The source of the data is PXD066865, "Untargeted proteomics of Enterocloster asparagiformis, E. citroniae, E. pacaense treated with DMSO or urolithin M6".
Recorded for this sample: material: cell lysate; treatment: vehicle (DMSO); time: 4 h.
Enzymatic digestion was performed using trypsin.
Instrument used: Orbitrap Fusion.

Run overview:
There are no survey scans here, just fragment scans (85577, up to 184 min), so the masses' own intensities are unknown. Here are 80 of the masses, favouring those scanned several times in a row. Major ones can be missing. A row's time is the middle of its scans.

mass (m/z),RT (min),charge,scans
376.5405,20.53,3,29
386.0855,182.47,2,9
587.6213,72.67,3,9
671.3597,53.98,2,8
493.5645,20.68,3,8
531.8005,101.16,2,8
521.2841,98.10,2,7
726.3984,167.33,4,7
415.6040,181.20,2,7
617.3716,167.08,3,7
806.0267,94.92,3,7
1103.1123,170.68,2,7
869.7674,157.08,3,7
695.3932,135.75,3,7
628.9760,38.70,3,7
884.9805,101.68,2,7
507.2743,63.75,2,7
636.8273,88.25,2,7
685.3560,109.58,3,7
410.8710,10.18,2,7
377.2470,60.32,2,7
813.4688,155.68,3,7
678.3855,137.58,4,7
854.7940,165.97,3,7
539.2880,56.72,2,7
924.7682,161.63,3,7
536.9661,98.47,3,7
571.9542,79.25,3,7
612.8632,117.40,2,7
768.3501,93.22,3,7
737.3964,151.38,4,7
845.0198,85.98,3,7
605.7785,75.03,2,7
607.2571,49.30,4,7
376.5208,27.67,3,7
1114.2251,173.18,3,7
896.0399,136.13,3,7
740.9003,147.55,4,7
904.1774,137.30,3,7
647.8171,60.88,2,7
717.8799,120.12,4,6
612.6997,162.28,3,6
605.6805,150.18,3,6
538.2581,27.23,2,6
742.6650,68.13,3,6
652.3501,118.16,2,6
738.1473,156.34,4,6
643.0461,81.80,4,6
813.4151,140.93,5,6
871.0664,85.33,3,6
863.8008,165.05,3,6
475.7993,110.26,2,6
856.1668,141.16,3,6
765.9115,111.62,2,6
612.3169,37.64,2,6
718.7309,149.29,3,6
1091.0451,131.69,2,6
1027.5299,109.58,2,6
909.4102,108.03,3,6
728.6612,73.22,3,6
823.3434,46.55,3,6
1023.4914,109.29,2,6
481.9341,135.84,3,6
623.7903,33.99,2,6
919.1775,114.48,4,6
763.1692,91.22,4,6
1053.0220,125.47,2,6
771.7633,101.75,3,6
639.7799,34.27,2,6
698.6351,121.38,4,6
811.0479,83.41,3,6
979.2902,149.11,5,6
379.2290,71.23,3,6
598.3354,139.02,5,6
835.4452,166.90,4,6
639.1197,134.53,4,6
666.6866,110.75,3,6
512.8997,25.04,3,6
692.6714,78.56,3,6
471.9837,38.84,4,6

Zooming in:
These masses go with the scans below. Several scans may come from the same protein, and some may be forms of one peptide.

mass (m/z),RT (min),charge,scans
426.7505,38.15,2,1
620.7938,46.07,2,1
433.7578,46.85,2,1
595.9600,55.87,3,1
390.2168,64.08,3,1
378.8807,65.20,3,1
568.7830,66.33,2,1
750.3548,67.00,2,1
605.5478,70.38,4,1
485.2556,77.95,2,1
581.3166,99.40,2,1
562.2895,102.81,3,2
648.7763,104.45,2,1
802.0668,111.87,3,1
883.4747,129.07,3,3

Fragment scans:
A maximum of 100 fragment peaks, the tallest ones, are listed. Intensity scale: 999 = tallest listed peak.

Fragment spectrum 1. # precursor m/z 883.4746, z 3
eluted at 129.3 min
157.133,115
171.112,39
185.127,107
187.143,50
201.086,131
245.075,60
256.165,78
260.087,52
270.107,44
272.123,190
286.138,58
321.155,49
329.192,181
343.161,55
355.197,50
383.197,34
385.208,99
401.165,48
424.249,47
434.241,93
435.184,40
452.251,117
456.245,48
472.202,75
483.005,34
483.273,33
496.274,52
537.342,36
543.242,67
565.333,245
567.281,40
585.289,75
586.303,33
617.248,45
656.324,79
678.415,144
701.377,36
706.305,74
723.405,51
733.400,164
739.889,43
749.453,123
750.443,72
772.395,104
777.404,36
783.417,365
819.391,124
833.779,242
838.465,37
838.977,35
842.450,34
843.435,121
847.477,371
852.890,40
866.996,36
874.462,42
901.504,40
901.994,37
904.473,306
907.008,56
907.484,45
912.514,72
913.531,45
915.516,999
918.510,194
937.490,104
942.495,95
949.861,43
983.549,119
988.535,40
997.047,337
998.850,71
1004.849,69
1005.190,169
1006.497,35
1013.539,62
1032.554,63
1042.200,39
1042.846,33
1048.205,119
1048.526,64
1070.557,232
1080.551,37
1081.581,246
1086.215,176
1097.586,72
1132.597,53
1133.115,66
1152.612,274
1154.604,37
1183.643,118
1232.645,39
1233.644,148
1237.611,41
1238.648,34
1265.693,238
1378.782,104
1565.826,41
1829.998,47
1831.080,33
What it could be: no peptide assigned

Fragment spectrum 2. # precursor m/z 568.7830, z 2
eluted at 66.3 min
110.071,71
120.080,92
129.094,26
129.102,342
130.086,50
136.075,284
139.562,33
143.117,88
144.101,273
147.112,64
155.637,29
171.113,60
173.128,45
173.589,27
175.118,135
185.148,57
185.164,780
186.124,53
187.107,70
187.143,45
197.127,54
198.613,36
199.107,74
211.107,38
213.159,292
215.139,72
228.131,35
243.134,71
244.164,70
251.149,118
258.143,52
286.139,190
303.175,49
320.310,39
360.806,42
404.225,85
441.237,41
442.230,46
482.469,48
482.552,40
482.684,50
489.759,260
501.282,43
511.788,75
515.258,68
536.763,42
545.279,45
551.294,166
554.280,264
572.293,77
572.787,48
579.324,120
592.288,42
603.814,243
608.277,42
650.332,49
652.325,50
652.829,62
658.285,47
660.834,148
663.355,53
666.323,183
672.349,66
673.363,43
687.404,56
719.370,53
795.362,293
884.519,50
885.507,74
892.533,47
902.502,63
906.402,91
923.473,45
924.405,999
What it could be:
1. VIEEDFTQR [almost certain]
Peak labels: y1 at 175.118, y2 at 303.175, y3 at 404.225, y4 at 551.294, y5 at 666.323, y6 at 795.362, y7 at 924.405, b2 at 213.159, y7-H2O at 906.402, a2 at 185.164, F immonium at 120.080

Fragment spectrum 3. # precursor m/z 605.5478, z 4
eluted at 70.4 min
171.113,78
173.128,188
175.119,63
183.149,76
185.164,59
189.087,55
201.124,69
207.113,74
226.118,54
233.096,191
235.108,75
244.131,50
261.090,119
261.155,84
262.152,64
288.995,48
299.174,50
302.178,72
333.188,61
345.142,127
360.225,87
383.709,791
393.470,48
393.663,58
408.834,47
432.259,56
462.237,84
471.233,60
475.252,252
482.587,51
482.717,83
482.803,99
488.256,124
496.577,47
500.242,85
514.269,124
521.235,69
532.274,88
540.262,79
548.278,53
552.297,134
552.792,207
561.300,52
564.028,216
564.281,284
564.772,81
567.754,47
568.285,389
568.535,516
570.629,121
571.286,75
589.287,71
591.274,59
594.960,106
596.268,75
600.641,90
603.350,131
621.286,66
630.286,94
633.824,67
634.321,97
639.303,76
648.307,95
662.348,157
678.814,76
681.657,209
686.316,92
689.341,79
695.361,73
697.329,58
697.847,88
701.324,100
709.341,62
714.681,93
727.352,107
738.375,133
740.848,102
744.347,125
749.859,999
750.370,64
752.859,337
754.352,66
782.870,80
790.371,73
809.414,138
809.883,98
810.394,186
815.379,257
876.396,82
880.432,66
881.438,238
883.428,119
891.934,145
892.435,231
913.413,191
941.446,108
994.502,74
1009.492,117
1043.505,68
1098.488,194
What it could be: no peptide assigned

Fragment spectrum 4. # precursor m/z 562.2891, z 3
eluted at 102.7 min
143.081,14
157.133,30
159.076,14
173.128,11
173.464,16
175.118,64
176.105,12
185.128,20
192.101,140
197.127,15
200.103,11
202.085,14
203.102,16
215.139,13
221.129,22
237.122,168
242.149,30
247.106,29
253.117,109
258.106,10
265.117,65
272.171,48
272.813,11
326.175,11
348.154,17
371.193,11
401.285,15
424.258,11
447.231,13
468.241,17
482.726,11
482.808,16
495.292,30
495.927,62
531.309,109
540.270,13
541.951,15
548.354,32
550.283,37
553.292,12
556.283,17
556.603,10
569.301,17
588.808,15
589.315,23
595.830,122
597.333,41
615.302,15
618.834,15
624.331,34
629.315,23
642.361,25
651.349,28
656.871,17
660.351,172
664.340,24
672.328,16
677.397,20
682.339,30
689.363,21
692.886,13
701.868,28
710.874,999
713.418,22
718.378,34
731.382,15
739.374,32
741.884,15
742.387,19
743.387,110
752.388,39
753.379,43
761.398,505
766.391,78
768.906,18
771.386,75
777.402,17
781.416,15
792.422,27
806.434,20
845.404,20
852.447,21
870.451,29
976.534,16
What it could be:
1. YTTEELRDEFLIR [almost certain]
Peak labels: y1 at 175.118, y3 at 401.285, y4 at 548.354, y5 at 677.397, y6 at 792.422, y8 2+ at 531.309, y9 2+ at 595.830, y10 2+ at 660.351, y11 2+ at 710.874, y12 2+ at 761.398, b2 at 265.117, y10-H2O 2+ at 651.349, y11-H2O 2+ at 701.868, y12-H2O 2+ at 752.388, b2-H2O at 247.106, b3-H2O at 348.154, a2 at 237.122, precursor-H2O 3+ at 556.283, int. TT at 203.102

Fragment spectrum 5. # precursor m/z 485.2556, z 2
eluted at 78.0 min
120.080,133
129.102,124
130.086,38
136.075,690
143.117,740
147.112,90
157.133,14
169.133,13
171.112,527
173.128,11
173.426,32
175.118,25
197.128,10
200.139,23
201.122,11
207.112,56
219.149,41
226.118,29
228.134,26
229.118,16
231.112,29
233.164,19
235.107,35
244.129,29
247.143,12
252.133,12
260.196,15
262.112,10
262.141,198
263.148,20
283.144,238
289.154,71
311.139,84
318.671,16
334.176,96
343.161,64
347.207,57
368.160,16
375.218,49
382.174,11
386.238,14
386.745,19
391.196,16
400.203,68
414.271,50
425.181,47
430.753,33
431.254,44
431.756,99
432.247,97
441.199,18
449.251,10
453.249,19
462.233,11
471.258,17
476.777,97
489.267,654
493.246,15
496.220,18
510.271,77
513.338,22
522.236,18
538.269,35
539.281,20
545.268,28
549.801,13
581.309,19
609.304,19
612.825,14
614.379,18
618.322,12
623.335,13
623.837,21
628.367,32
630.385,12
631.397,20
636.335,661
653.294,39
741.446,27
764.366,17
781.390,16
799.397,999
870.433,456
What it could be:
1. VAYFGGIDK [almost certain]
Peak labels: y1 at 147.112, y2 at 262.141, y3 at 375.218, y4 at 432.247, y5 at 489.267, y6 at 636.335, y6 2+ at 318.671, y7 at 799.397, y7 2+ at 400.203, y8 at 870.433, b2 at 171.112, b3 at 334.176, b5 at 538.269, y1-H2O at 129.102, y1-NH3 at 130.086, y2-H2O at 244.129, y5-H2O at 471.258, y6-H2O at 618.322, y7-H2O at 781.390, y7-H2O 2+ at 391.196, a2 at 143.117, a5 at 510.271, int. ID-CO at 201.122, int. AY-CO at 207.112, int. GGI at 228.134, int. ID at 229.118, int. AY at 235.107, int. YF-CO at 283.144, int. YF at 311.139, int. GGID at 343.161, int. YFG at 368.160, int. AYF at 382.174, int. YFGG at 425.181, F immonium at 120.080, Y immonium at 136.075

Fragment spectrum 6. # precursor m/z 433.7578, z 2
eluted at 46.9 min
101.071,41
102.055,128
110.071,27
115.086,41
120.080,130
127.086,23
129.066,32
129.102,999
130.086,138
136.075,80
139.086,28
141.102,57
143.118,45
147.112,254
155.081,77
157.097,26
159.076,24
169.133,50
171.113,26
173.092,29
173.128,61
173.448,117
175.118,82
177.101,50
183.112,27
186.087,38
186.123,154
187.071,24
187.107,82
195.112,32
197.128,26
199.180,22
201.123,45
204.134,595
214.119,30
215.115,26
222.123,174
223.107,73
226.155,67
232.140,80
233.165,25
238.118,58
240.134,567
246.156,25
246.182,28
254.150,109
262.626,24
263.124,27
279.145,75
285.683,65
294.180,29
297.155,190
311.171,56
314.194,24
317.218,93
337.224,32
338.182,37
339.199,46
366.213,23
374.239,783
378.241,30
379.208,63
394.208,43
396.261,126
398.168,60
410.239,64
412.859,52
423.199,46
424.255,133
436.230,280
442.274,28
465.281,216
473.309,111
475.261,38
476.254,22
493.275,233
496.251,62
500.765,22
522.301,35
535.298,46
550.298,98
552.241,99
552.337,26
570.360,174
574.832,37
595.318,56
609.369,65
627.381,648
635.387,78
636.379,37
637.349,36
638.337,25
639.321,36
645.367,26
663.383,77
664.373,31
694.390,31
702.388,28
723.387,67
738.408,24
What it could be:
1. [-17.0265]-QKGPVGIGK [almost certain]
Peak labels: y1 at 147.112, y2 at 204.134, y3 at 317.218, y4 at 374.239, y5 at 473.309, y6 at 570.360, y6 2+ at 285.683, y7 at 627.381, y7 2+ at 314.194, y8 2+ at 378.241, b2 at 240.134, b3 at 297.155, b4 at 394.208, b5 at 493.275, b6 at 550.298, b7 at 663.383, y1-H2O at 129.102, y1-NH3 at 130.086, y2-H2O at 186.123, y2-NH3 at 187.107, b2-H2O at 222.123, b2-NH3 at 223.107, b3-H2O at 279.145, b5-H2O at 475.261, b5-NH3 at 476.254, b7-H2O at 645.367, b8-H2O at 702.388, a4 at 366.213, a5 at 465.281, a6 at 522.301, a7 at 635.387, int. GP-CO at 127.086, int. GI-CO at 143.118, int. GP at 155.081, int. VG at 157.097, int. PV-CO at 169.133, int. GI at 171.113, int. PV at 197.128, int. GPV at 254.150, int. GPVG at 311.171, int. PVGIG at 424.255, Q immonium at 101.071

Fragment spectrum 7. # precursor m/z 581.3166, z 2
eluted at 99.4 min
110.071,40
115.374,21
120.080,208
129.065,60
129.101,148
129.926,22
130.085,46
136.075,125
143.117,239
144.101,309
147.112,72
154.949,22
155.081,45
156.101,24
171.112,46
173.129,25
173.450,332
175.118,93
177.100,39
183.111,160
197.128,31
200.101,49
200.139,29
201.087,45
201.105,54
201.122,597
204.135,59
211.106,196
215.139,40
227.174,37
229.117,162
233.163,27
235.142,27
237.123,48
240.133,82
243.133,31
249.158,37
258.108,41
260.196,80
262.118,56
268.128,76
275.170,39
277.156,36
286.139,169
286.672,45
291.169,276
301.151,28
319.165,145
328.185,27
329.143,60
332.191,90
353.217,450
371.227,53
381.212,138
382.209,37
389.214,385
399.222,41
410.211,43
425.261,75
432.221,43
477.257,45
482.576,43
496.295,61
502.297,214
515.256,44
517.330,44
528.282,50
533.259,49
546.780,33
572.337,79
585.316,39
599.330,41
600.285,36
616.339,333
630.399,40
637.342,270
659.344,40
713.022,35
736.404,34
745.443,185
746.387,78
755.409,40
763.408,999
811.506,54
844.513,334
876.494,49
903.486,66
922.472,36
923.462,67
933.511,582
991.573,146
What it could be:
1. EVGIFNIGGAGK [almost certain]
Peak labels: y1 at 147.112, y2 at 204.135, y3 at 275.170, y4 at 332.191, y5 at 389.214, y6 at 502.297, y7 at 616.339, y8 at 763.408, y8 2+ at 382.209, y9 at 876.494, y10 at 933.511, b2 at 229.117, b3 at 286.139, b4 at 399.222, y1-H2O at 129.101, y1-NH3 at 130.085, y8-NH3 at 746.387, b2-H2O at 211.106, b3-H2O at 268.128, b4-H2O at 381.212, b5-H2O at 528.282, b7-H2O at 755.409, a2 at 201.122, a4 at 371.227, int. GA at 129.065, int. GI-CO at 143.117, int. GI at 171.112, int. FN at 262.118, int. GIFN at 432.221, F immonium at 120.080

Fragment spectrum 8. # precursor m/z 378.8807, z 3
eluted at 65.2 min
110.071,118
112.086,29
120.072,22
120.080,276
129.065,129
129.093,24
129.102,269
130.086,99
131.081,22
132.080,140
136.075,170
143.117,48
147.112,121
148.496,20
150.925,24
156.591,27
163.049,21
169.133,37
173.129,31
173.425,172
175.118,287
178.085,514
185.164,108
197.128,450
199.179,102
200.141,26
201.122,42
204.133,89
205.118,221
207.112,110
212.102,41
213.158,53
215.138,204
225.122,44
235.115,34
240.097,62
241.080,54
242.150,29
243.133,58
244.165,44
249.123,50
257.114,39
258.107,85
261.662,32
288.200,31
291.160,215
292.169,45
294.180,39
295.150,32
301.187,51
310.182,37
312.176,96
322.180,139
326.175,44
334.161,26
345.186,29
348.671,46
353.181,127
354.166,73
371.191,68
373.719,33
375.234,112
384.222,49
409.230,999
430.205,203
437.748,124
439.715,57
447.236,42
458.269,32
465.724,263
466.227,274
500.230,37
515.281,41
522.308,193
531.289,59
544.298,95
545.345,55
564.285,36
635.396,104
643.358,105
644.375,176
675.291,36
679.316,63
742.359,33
What it could be:
1. EIQEIIPHR [almost certain]
Peak labels: y1 at 175.118, y2 at 312.176, y2 2+ at 156.591, y3 at 409.230, y3 2+ at 205.118, y4 at 522.308, y4 2+ at 261.662, y5 at 635.396, b2 at 243.133, b3 at 371.191, b4 at 500.230, y2-NH3 at 295.150, y6-H2O 2+ at 373.719, y7-H2O 2+ at 437.748, b2-H2O at 225.122, b3-H2O at 353.181, b3-NH3 at 354.166, a2 at 215.138, H immonium at 110.071, R-NH3 immonium at 112.086

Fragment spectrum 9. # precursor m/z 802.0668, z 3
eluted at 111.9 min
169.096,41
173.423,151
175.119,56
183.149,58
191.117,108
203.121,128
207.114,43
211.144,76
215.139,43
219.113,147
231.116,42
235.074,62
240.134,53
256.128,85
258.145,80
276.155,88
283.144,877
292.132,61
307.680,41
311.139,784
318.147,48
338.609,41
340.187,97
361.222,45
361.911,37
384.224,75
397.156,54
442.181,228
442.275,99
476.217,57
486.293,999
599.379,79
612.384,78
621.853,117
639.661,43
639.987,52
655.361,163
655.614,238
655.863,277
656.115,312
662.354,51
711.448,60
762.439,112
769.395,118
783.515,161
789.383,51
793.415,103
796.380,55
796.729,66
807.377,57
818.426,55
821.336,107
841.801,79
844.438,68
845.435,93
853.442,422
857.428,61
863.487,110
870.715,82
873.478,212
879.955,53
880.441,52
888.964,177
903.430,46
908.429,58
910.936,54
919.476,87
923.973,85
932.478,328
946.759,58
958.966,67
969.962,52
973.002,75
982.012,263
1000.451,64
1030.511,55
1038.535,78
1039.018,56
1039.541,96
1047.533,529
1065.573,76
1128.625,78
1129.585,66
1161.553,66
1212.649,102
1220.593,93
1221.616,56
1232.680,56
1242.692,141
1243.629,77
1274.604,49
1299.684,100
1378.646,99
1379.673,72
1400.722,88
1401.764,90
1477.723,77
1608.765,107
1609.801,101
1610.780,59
What it could be:
1. FYMVSAPAHTSFTTTYIPIEK [almost certain]
Peak labels: y2 at 276.155, y4 at 486.293, y5 at 599.379, y6 at 762.439, y7 at 863.487, y9 at 1065.573, y10 at 1212.649, y11 at 1299.684, y12 at 1400.722, y13 2+ at 769.395, y15 2+ at 853.442, y16 2+ at 888.964, y17 2+ at 932.478, y18 2+ at 982.012, y19 2+ at 1047.533, b2 at 311.139, b3 at 442.181, y2-H2O at 258.145, y15-H2O 2+ at 844.438, y16-H2O 2+ at 879.955, y16-NH3 2+ at 880.441, y17-NH3 2+ at 923.973, y18-H2O 2+ at 973.002, y19-H2O 2+ at 1038.535, y19-NH3 2+ at 1039.018, a2 at 283.144, int. AP at 169.096, int. IP-CO at 183.149, int. MV-CO at 203.121, int. IP at 211.144, int. MV at 231.116, int. APA at 240.134, int. SAP at 256.128, int. MVS at 318.147, int. PIE at 340.187

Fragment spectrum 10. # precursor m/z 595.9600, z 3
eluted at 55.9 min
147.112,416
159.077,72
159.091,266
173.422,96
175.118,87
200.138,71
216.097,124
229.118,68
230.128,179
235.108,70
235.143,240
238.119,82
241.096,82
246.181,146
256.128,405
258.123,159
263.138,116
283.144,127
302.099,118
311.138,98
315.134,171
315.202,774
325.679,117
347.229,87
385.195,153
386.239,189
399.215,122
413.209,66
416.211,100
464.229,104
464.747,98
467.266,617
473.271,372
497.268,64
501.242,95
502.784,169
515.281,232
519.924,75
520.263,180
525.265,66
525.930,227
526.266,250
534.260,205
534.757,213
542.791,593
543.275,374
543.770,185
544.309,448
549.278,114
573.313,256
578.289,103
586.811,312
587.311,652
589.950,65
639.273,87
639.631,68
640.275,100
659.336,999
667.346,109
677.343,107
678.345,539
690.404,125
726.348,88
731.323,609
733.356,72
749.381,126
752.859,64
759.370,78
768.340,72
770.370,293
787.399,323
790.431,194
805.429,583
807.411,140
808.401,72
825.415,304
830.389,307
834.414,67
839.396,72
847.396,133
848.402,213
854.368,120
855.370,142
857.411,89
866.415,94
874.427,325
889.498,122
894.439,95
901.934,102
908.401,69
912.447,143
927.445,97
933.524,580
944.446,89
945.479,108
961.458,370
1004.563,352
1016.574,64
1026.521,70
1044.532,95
What it could be:
1. GTKEVYFSSQDASAPAK [almost certain]
Peak labels: y1 at 147.112, y3 at 315.202, y4 at 386.239, y5 at 473.271, y6 at 544.309, y7 at 659.336, y8 at 787.399, y9 at 874.427, y10 at 961.458, b2 at 159.077, b4 at 416.211, b5 at 515.281, b6 at 678.345, b7 at 825.415, b7 2+ at 413.209, b8 at 912.447, y2-H2O at 200.138, y8-NH3 at 770.370, y8-H2O 2+ at 385.195, b5-H2O at 497.268, b7-H2O at 807.411, b8-H2O at 894.439, precursor-H2O 3+ at 589.950, int. SAP-H2O at 238.119, int. SAP at 256.128
Further peaks fit a co-eluting peptide: WAKDETLTVK (2+, m/z 595.82): y2 at 246.181, b2 at 258.123, y3 at 347.229, b4 at 501.242, y6 at 690.404, y7 at 805.429, y8 at 933.524, y9 at 1004.563, b9 at 1044.532

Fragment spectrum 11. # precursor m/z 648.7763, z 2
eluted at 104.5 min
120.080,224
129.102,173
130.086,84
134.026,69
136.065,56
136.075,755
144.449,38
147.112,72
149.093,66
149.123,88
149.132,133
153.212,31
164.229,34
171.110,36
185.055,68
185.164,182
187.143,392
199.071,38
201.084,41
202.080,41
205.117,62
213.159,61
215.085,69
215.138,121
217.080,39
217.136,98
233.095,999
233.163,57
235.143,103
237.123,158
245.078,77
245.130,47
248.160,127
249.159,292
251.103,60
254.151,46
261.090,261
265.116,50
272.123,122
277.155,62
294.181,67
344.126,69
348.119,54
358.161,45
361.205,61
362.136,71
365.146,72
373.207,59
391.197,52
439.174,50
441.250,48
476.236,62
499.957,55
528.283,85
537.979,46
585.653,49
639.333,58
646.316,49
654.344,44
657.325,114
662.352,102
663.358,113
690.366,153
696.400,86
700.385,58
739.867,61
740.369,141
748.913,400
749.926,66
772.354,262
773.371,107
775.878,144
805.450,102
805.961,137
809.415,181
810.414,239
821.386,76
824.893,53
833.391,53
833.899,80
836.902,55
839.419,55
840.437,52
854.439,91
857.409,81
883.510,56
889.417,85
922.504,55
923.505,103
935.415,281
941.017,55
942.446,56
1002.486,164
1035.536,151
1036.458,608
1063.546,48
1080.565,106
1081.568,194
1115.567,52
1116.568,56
What it could be:
1. C[+58.0055]VTYDESFFK [highly likely]
Peak labels: y1 at 147.112, y2 at 294.181, y3 at 441.250, y4 at 528.283, y5 at 657.325, y6 at 772.354, y7 at 935.415, y8 at 1036.458, b2 at 261.090, b3 at 362.136, y1-H2O at 129.102, y1-NH3 at 130.086, y2-NH3 at 277.155, b3-H2O at 344.126, a1 at 134.026, a2 at 233.095, F immonium at 120.080, Y immonium at 136.075
Further peaks fit a co-eluting peptide: TLGTIFGSEITR (2+, m/z 647.85): b2 at 215.138, b4 at 373.207, y7 at 809.415, y8 at 922.504, y10 at 1080.565

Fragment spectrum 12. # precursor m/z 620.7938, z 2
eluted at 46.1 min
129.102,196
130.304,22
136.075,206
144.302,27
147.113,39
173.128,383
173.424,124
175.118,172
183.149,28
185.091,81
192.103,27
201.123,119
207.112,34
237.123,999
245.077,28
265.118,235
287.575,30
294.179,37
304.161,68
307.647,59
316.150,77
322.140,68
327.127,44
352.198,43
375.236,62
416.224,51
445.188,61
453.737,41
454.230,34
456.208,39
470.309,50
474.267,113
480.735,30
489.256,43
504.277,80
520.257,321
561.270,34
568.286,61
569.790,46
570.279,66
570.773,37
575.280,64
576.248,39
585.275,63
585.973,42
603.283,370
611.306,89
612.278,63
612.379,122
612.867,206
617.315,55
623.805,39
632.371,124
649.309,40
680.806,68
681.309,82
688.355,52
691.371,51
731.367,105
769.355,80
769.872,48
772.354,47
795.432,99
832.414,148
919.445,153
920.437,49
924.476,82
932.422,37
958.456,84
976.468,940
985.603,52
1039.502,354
What it could be:
1. TYGSTQEGIER [almost certain]
Peak labels: y1 at 175.118, y2 at 304.161, y4 at 474.267, y6 at 731.367, y7 at 832.414, y8 at 919.445, y9 at 976.468, b2 at 265.118, b3 at 322.140, y9-H2O at 958.456, a2 at 237.123, precursor-NH3 2+ at 612.278, Y immonium at 136.075

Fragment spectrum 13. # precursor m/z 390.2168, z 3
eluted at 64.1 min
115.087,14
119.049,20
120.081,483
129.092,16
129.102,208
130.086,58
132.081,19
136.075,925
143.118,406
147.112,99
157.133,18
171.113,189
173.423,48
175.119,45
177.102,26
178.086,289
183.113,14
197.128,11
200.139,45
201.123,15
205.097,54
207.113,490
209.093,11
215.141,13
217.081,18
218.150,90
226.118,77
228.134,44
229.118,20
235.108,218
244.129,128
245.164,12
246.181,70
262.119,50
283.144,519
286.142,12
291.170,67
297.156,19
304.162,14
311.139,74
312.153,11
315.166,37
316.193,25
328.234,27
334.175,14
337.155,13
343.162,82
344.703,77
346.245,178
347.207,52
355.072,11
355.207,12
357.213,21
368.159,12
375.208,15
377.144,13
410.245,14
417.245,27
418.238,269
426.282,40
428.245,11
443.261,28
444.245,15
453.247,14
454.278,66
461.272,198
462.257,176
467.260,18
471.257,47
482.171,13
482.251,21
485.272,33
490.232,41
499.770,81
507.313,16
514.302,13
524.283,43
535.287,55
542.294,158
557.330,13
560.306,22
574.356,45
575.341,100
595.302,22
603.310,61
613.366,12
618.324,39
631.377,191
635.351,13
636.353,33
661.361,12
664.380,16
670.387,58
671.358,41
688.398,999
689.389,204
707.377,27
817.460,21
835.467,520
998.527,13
Relative to scan 5, this peptide measures about 199.13 Da heavier. Recurring here: that scan's b2, b3 and y1. Shifted by that mass: scan 5's y2 to 461.272 (y4 here), y3 to 574.356 (y5 here), y4 to 631.377 (y6 here), y5 to 688.398 (y7 here), y6 to 835.467 (y8 here).
What it could be:
1. VAYFGGIDKAK [almost certain]
Peak labels: y1 at 147.112, y2 at 218.150, y3 at 346.245, y4 at 461.272, y5 at 574.356, y6 at 631.377, y6 2+ at 316.193, y7 at 688.398, y7 2+ at 344.703, y8 at 835.467, y8 2+ at 418.238, y9 at 998.527, y9 2+ at 499.770, y10 2+ at 535.287, b2 at 171.113, b3 at 334.175, y1-H2O at 129.102, y1-NH3 at 130.086, y2-H2O at 200.139, y2-NH3 at 201.123, y3-H2O at 328.234, y4-H2O at 443.261, y4-NH3 at 444.245, y5-NH3 at 557.330, y6-H2O at 613.366, y7-H2O at 670.387, y8-H2O at 817.460, a2 at 143.118, int. FG-CO at 177.102, int. FG at 205.097, int. AY-CO at 207.113, int. GGI at 228.134, int. ID at 229.118, int. AY at 235.108, int. DK at 244.129, int. FGG at 262.119, int. YF-CO at 283.144, int. GID at 286.142, int. YF at 311.139, int. DKA at 315.166, int. GGID at 343.162, int. IDK at 357.213, int. YFG at 368.159, F immonium at 120.081, Y immonium at 136.075

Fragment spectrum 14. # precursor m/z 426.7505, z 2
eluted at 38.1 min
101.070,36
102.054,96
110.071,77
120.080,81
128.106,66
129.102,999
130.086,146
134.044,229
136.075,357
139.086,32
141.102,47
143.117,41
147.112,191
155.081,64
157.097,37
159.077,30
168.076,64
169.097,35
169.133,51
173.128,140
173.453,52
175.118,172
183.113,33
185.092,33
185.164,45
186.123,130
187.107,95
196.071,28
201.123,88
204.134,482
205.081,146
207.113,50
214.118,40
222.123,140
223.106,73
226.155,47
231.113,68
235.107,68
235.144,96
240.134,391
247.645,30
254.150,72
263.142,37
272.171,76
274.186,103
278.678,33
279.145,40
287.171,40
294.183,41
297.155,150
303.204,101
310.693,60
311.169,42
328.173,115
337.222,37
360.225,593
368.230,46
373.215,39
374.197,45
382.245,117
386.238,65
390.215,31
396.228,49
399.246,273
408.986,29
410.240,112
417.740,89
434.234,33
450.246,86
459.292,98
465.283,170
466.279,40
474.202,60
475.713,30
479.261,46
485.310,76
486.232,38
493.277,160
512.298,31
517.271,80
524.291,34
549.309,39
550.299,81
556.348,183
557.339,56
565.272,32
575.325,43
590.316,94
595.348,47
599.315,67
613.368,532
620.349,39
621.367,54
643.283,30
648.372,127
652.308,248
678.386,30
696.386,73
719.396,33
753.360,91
What it could be:
1. [-17.0265]-QKGPVGVGK [almost certain]
Peak labels: y1 at 147.112, y2 at 204.134, y3 at 303.204, y4 at 360.225, y5 at 459.292, y6 at 556.348, y6 2+ at 278.678, y7 at 613.368, b2 at 240.134, b3 at 297.155, b5 at 493.277, b6 at 550.299, y1-H2O at 129.102, y1-NH3 at 130.086, y2-H2O at 186.123, y2-NH3 at 187.107, b2-H2O at 222.123, b2-NH3 at 223.106, b3-H2O at 279.145, a5 at 465.283, precursor-H2O 2+ at 417.740, int. GVG at 214.118, int. GPV at 254.150, int. GPVG at 311.169, int. KGPV at 382.245, int. PVGVG at 410.240, Q immonium at 101.070

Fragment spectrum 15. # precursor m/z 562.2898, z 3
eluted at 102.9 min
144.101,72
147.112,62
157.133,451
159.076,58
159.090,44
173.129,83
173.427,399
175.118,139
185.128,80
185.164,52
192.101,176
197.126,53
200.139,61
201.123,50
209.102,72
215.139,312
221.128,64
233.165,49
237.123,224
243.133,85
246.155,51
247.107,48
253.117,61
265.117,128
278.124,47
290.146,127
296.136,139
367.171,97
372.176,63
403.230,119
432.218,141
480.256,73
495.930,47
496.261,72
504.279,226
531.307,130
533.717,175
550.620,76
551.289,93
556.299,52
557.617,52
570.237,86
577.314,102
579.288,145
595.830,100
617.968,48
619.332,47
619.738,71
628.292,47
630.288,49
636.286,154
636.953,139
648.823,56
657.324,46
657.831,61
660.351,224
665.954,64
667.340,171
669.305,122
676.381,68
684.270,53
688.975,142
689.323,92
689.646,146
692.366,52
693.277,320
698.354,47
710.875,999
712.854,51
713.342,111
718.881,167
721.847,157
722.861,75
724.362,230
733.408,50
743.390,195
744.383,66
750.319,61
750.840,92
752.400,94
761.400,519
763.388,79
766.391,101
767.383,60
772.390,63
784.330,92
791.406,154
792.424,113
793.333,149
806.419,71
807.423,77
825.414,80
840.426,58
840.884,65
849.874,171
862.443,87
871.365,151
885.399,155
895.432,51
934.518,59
The same precursor as scan 4 and at about the same time. The peaks in common include that scan's b2, y1, y6, y8 2+, y9 2+, y10 2+, y11 2+ and y12 2+.
What it could be:
1. YTTEELRDEFLIR [almost certain]
Peak labels: y1 at 175.118, y6 at 792.424, y8 2+ at 531.307, y9 2+ at 595.830, y10 2+ at 660.351, y11 2+ at 710.875, y12 2+ at 761.400, b2 at 265.117, y12-H2O 2+ at 752.400, b2-H2O at 247.107, a2 at 237.123, int. EEL at 372.176

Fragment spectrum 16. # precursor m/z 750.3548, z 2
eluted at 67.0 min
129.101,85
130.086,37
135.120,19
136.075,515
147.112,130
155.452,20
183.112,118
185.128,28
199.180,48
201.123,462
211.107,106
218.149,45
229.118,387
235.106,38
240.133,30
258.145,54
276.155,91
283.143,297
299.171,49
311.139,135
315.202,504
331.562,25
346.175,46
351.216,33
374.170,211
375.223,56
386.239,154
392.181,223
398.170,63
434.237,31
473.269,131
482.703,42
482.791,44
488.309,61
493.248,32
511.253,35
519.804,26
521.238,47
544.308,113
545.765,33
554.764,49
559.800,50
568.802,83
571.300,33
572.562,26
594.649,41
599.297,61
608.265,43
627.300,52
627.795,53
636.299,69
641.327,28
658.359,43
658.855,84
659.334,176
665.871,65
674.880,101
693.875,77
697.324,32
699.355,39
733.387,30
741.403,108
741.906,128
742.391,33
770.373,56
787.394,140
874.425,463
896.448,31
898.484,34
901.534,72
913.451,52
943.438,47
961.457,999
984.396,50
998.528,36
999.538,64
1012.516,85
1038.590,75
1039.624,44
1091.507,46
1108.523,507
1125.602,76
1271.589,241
Compared with scan 10, the neutral mass is about 286.16 Da lighter. Shared peaks include scan 10's y3, y4, y5, y6, y7, y8, y9 and y10. Shifted by that mass: scan 10's b5 to 229.118 (b2 here), b6 to 392.181 (b3 here).
What it could be:
1. EVYFSSQDASAPAK [almost certain]
Peak labels: y1 at 147.112, y2 at 218.149, y3 at 315.202, y4 at 386.239, y5 at 473.269, y6 at 544.308, y7 at 659.334, y8 at 787.394, y9 at 874.425, y10 at 961.457, y11 at 1108.523, y11 2+ at 554.764, y12 at 1271.589, y12 2+ at 636.299, b2 at 229.118, b3 at 392.181, y1-H2O at 129.101, y1-NH3 at 130.086, y7-H2O at 641.327, y8-NH3 at 770.373, y10-H2O at 943.438, y11-NH3 at 1091.507, y11-H2O 2+ at 545.765, b2-H2O at 211.107, b3-H2O at 374.170, b4-H2O at 521.238, b5-H2O at 608.265, a2 at 201.123, int. FS at 235.106, int. APA at 240.133, int. YF-CO at 283.143, int. YF at 311.139, int. YFS at 398.170, Y immonium at 136.075
Further peaks fit a co-eluting peptide: IANYHTNVVLVEK (2+, m/z 750.41): b2 at 185.128, y2 at 276.155, b3 at 299.171, y3 at 375.223, y4 at 488.309, y8 at 901.534, b8 at 913.451, b9 at 1012.516, y9 at 1038.590, b10 at 1125.602

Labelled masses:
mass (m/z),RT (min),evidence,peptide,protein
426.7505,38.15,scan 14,[-17.0265]-QKGPVGVGK,a variant or close relative of fabZ
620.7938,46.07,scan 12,TYGSTQEGIER,Glycosyltransferase (A0AA41FC97)
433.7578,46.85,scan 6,[-17.0265]-QKGPVGIGK,fabZ
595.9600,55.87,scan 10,GTKEVYFSSQDASAPAK,kduI
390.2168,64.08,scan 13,VAYFGGIDKAK,fabZ
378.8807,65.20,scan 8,EIQEIIPHR,fabZ
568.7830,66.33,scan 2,VIEEDFTQR,Glycosyltransferase (A0AA41FC97)
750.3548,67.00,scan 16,EVYFSSQDASAPAK,kduI
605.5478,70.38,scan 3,unknown,-
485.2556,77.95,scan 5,VAYFGGIDK,fabZ
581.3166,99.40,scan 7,EVGIFNIGGAGK,kduI
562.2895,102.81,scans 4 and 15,YTTEELRDEFLIR,kduI
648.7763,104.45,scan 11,C[+58.0055]VTYDESFFK,fabZ
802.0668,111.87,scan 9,FYMVSAPAHTSFTTTYIPIEK,kduI
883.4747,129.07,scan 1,unknown,-

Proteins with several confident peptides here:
- Scans 2 and 12: 2 peptides of Glycosyltransferase (GPL26_04895, A0AA41FC97, Enterocloster citroniae). These scans cover residues 14-24 and 1306-1314 of its 1314 residues.
- Scans 4, 7, 9, 10, 15 and 16: 5 peptides of 4-deoxy-L-threo-5-hexosulose-uronate ketol-isomerase (kduI, A0A3E2VIU1, Enterocloster citroniae). These scans cover residues 15-27, 79-90 and 111-148 of its 280 residues.
- Scans 5, 6, 8, 11, 13 and 14: 6 peptides of 3-hydroxyacyl-[acyl-carrier-protein] dehydratase FabZ (fabZ, A0ABV2G153, Enterocloster citroniae) or of its close relatives.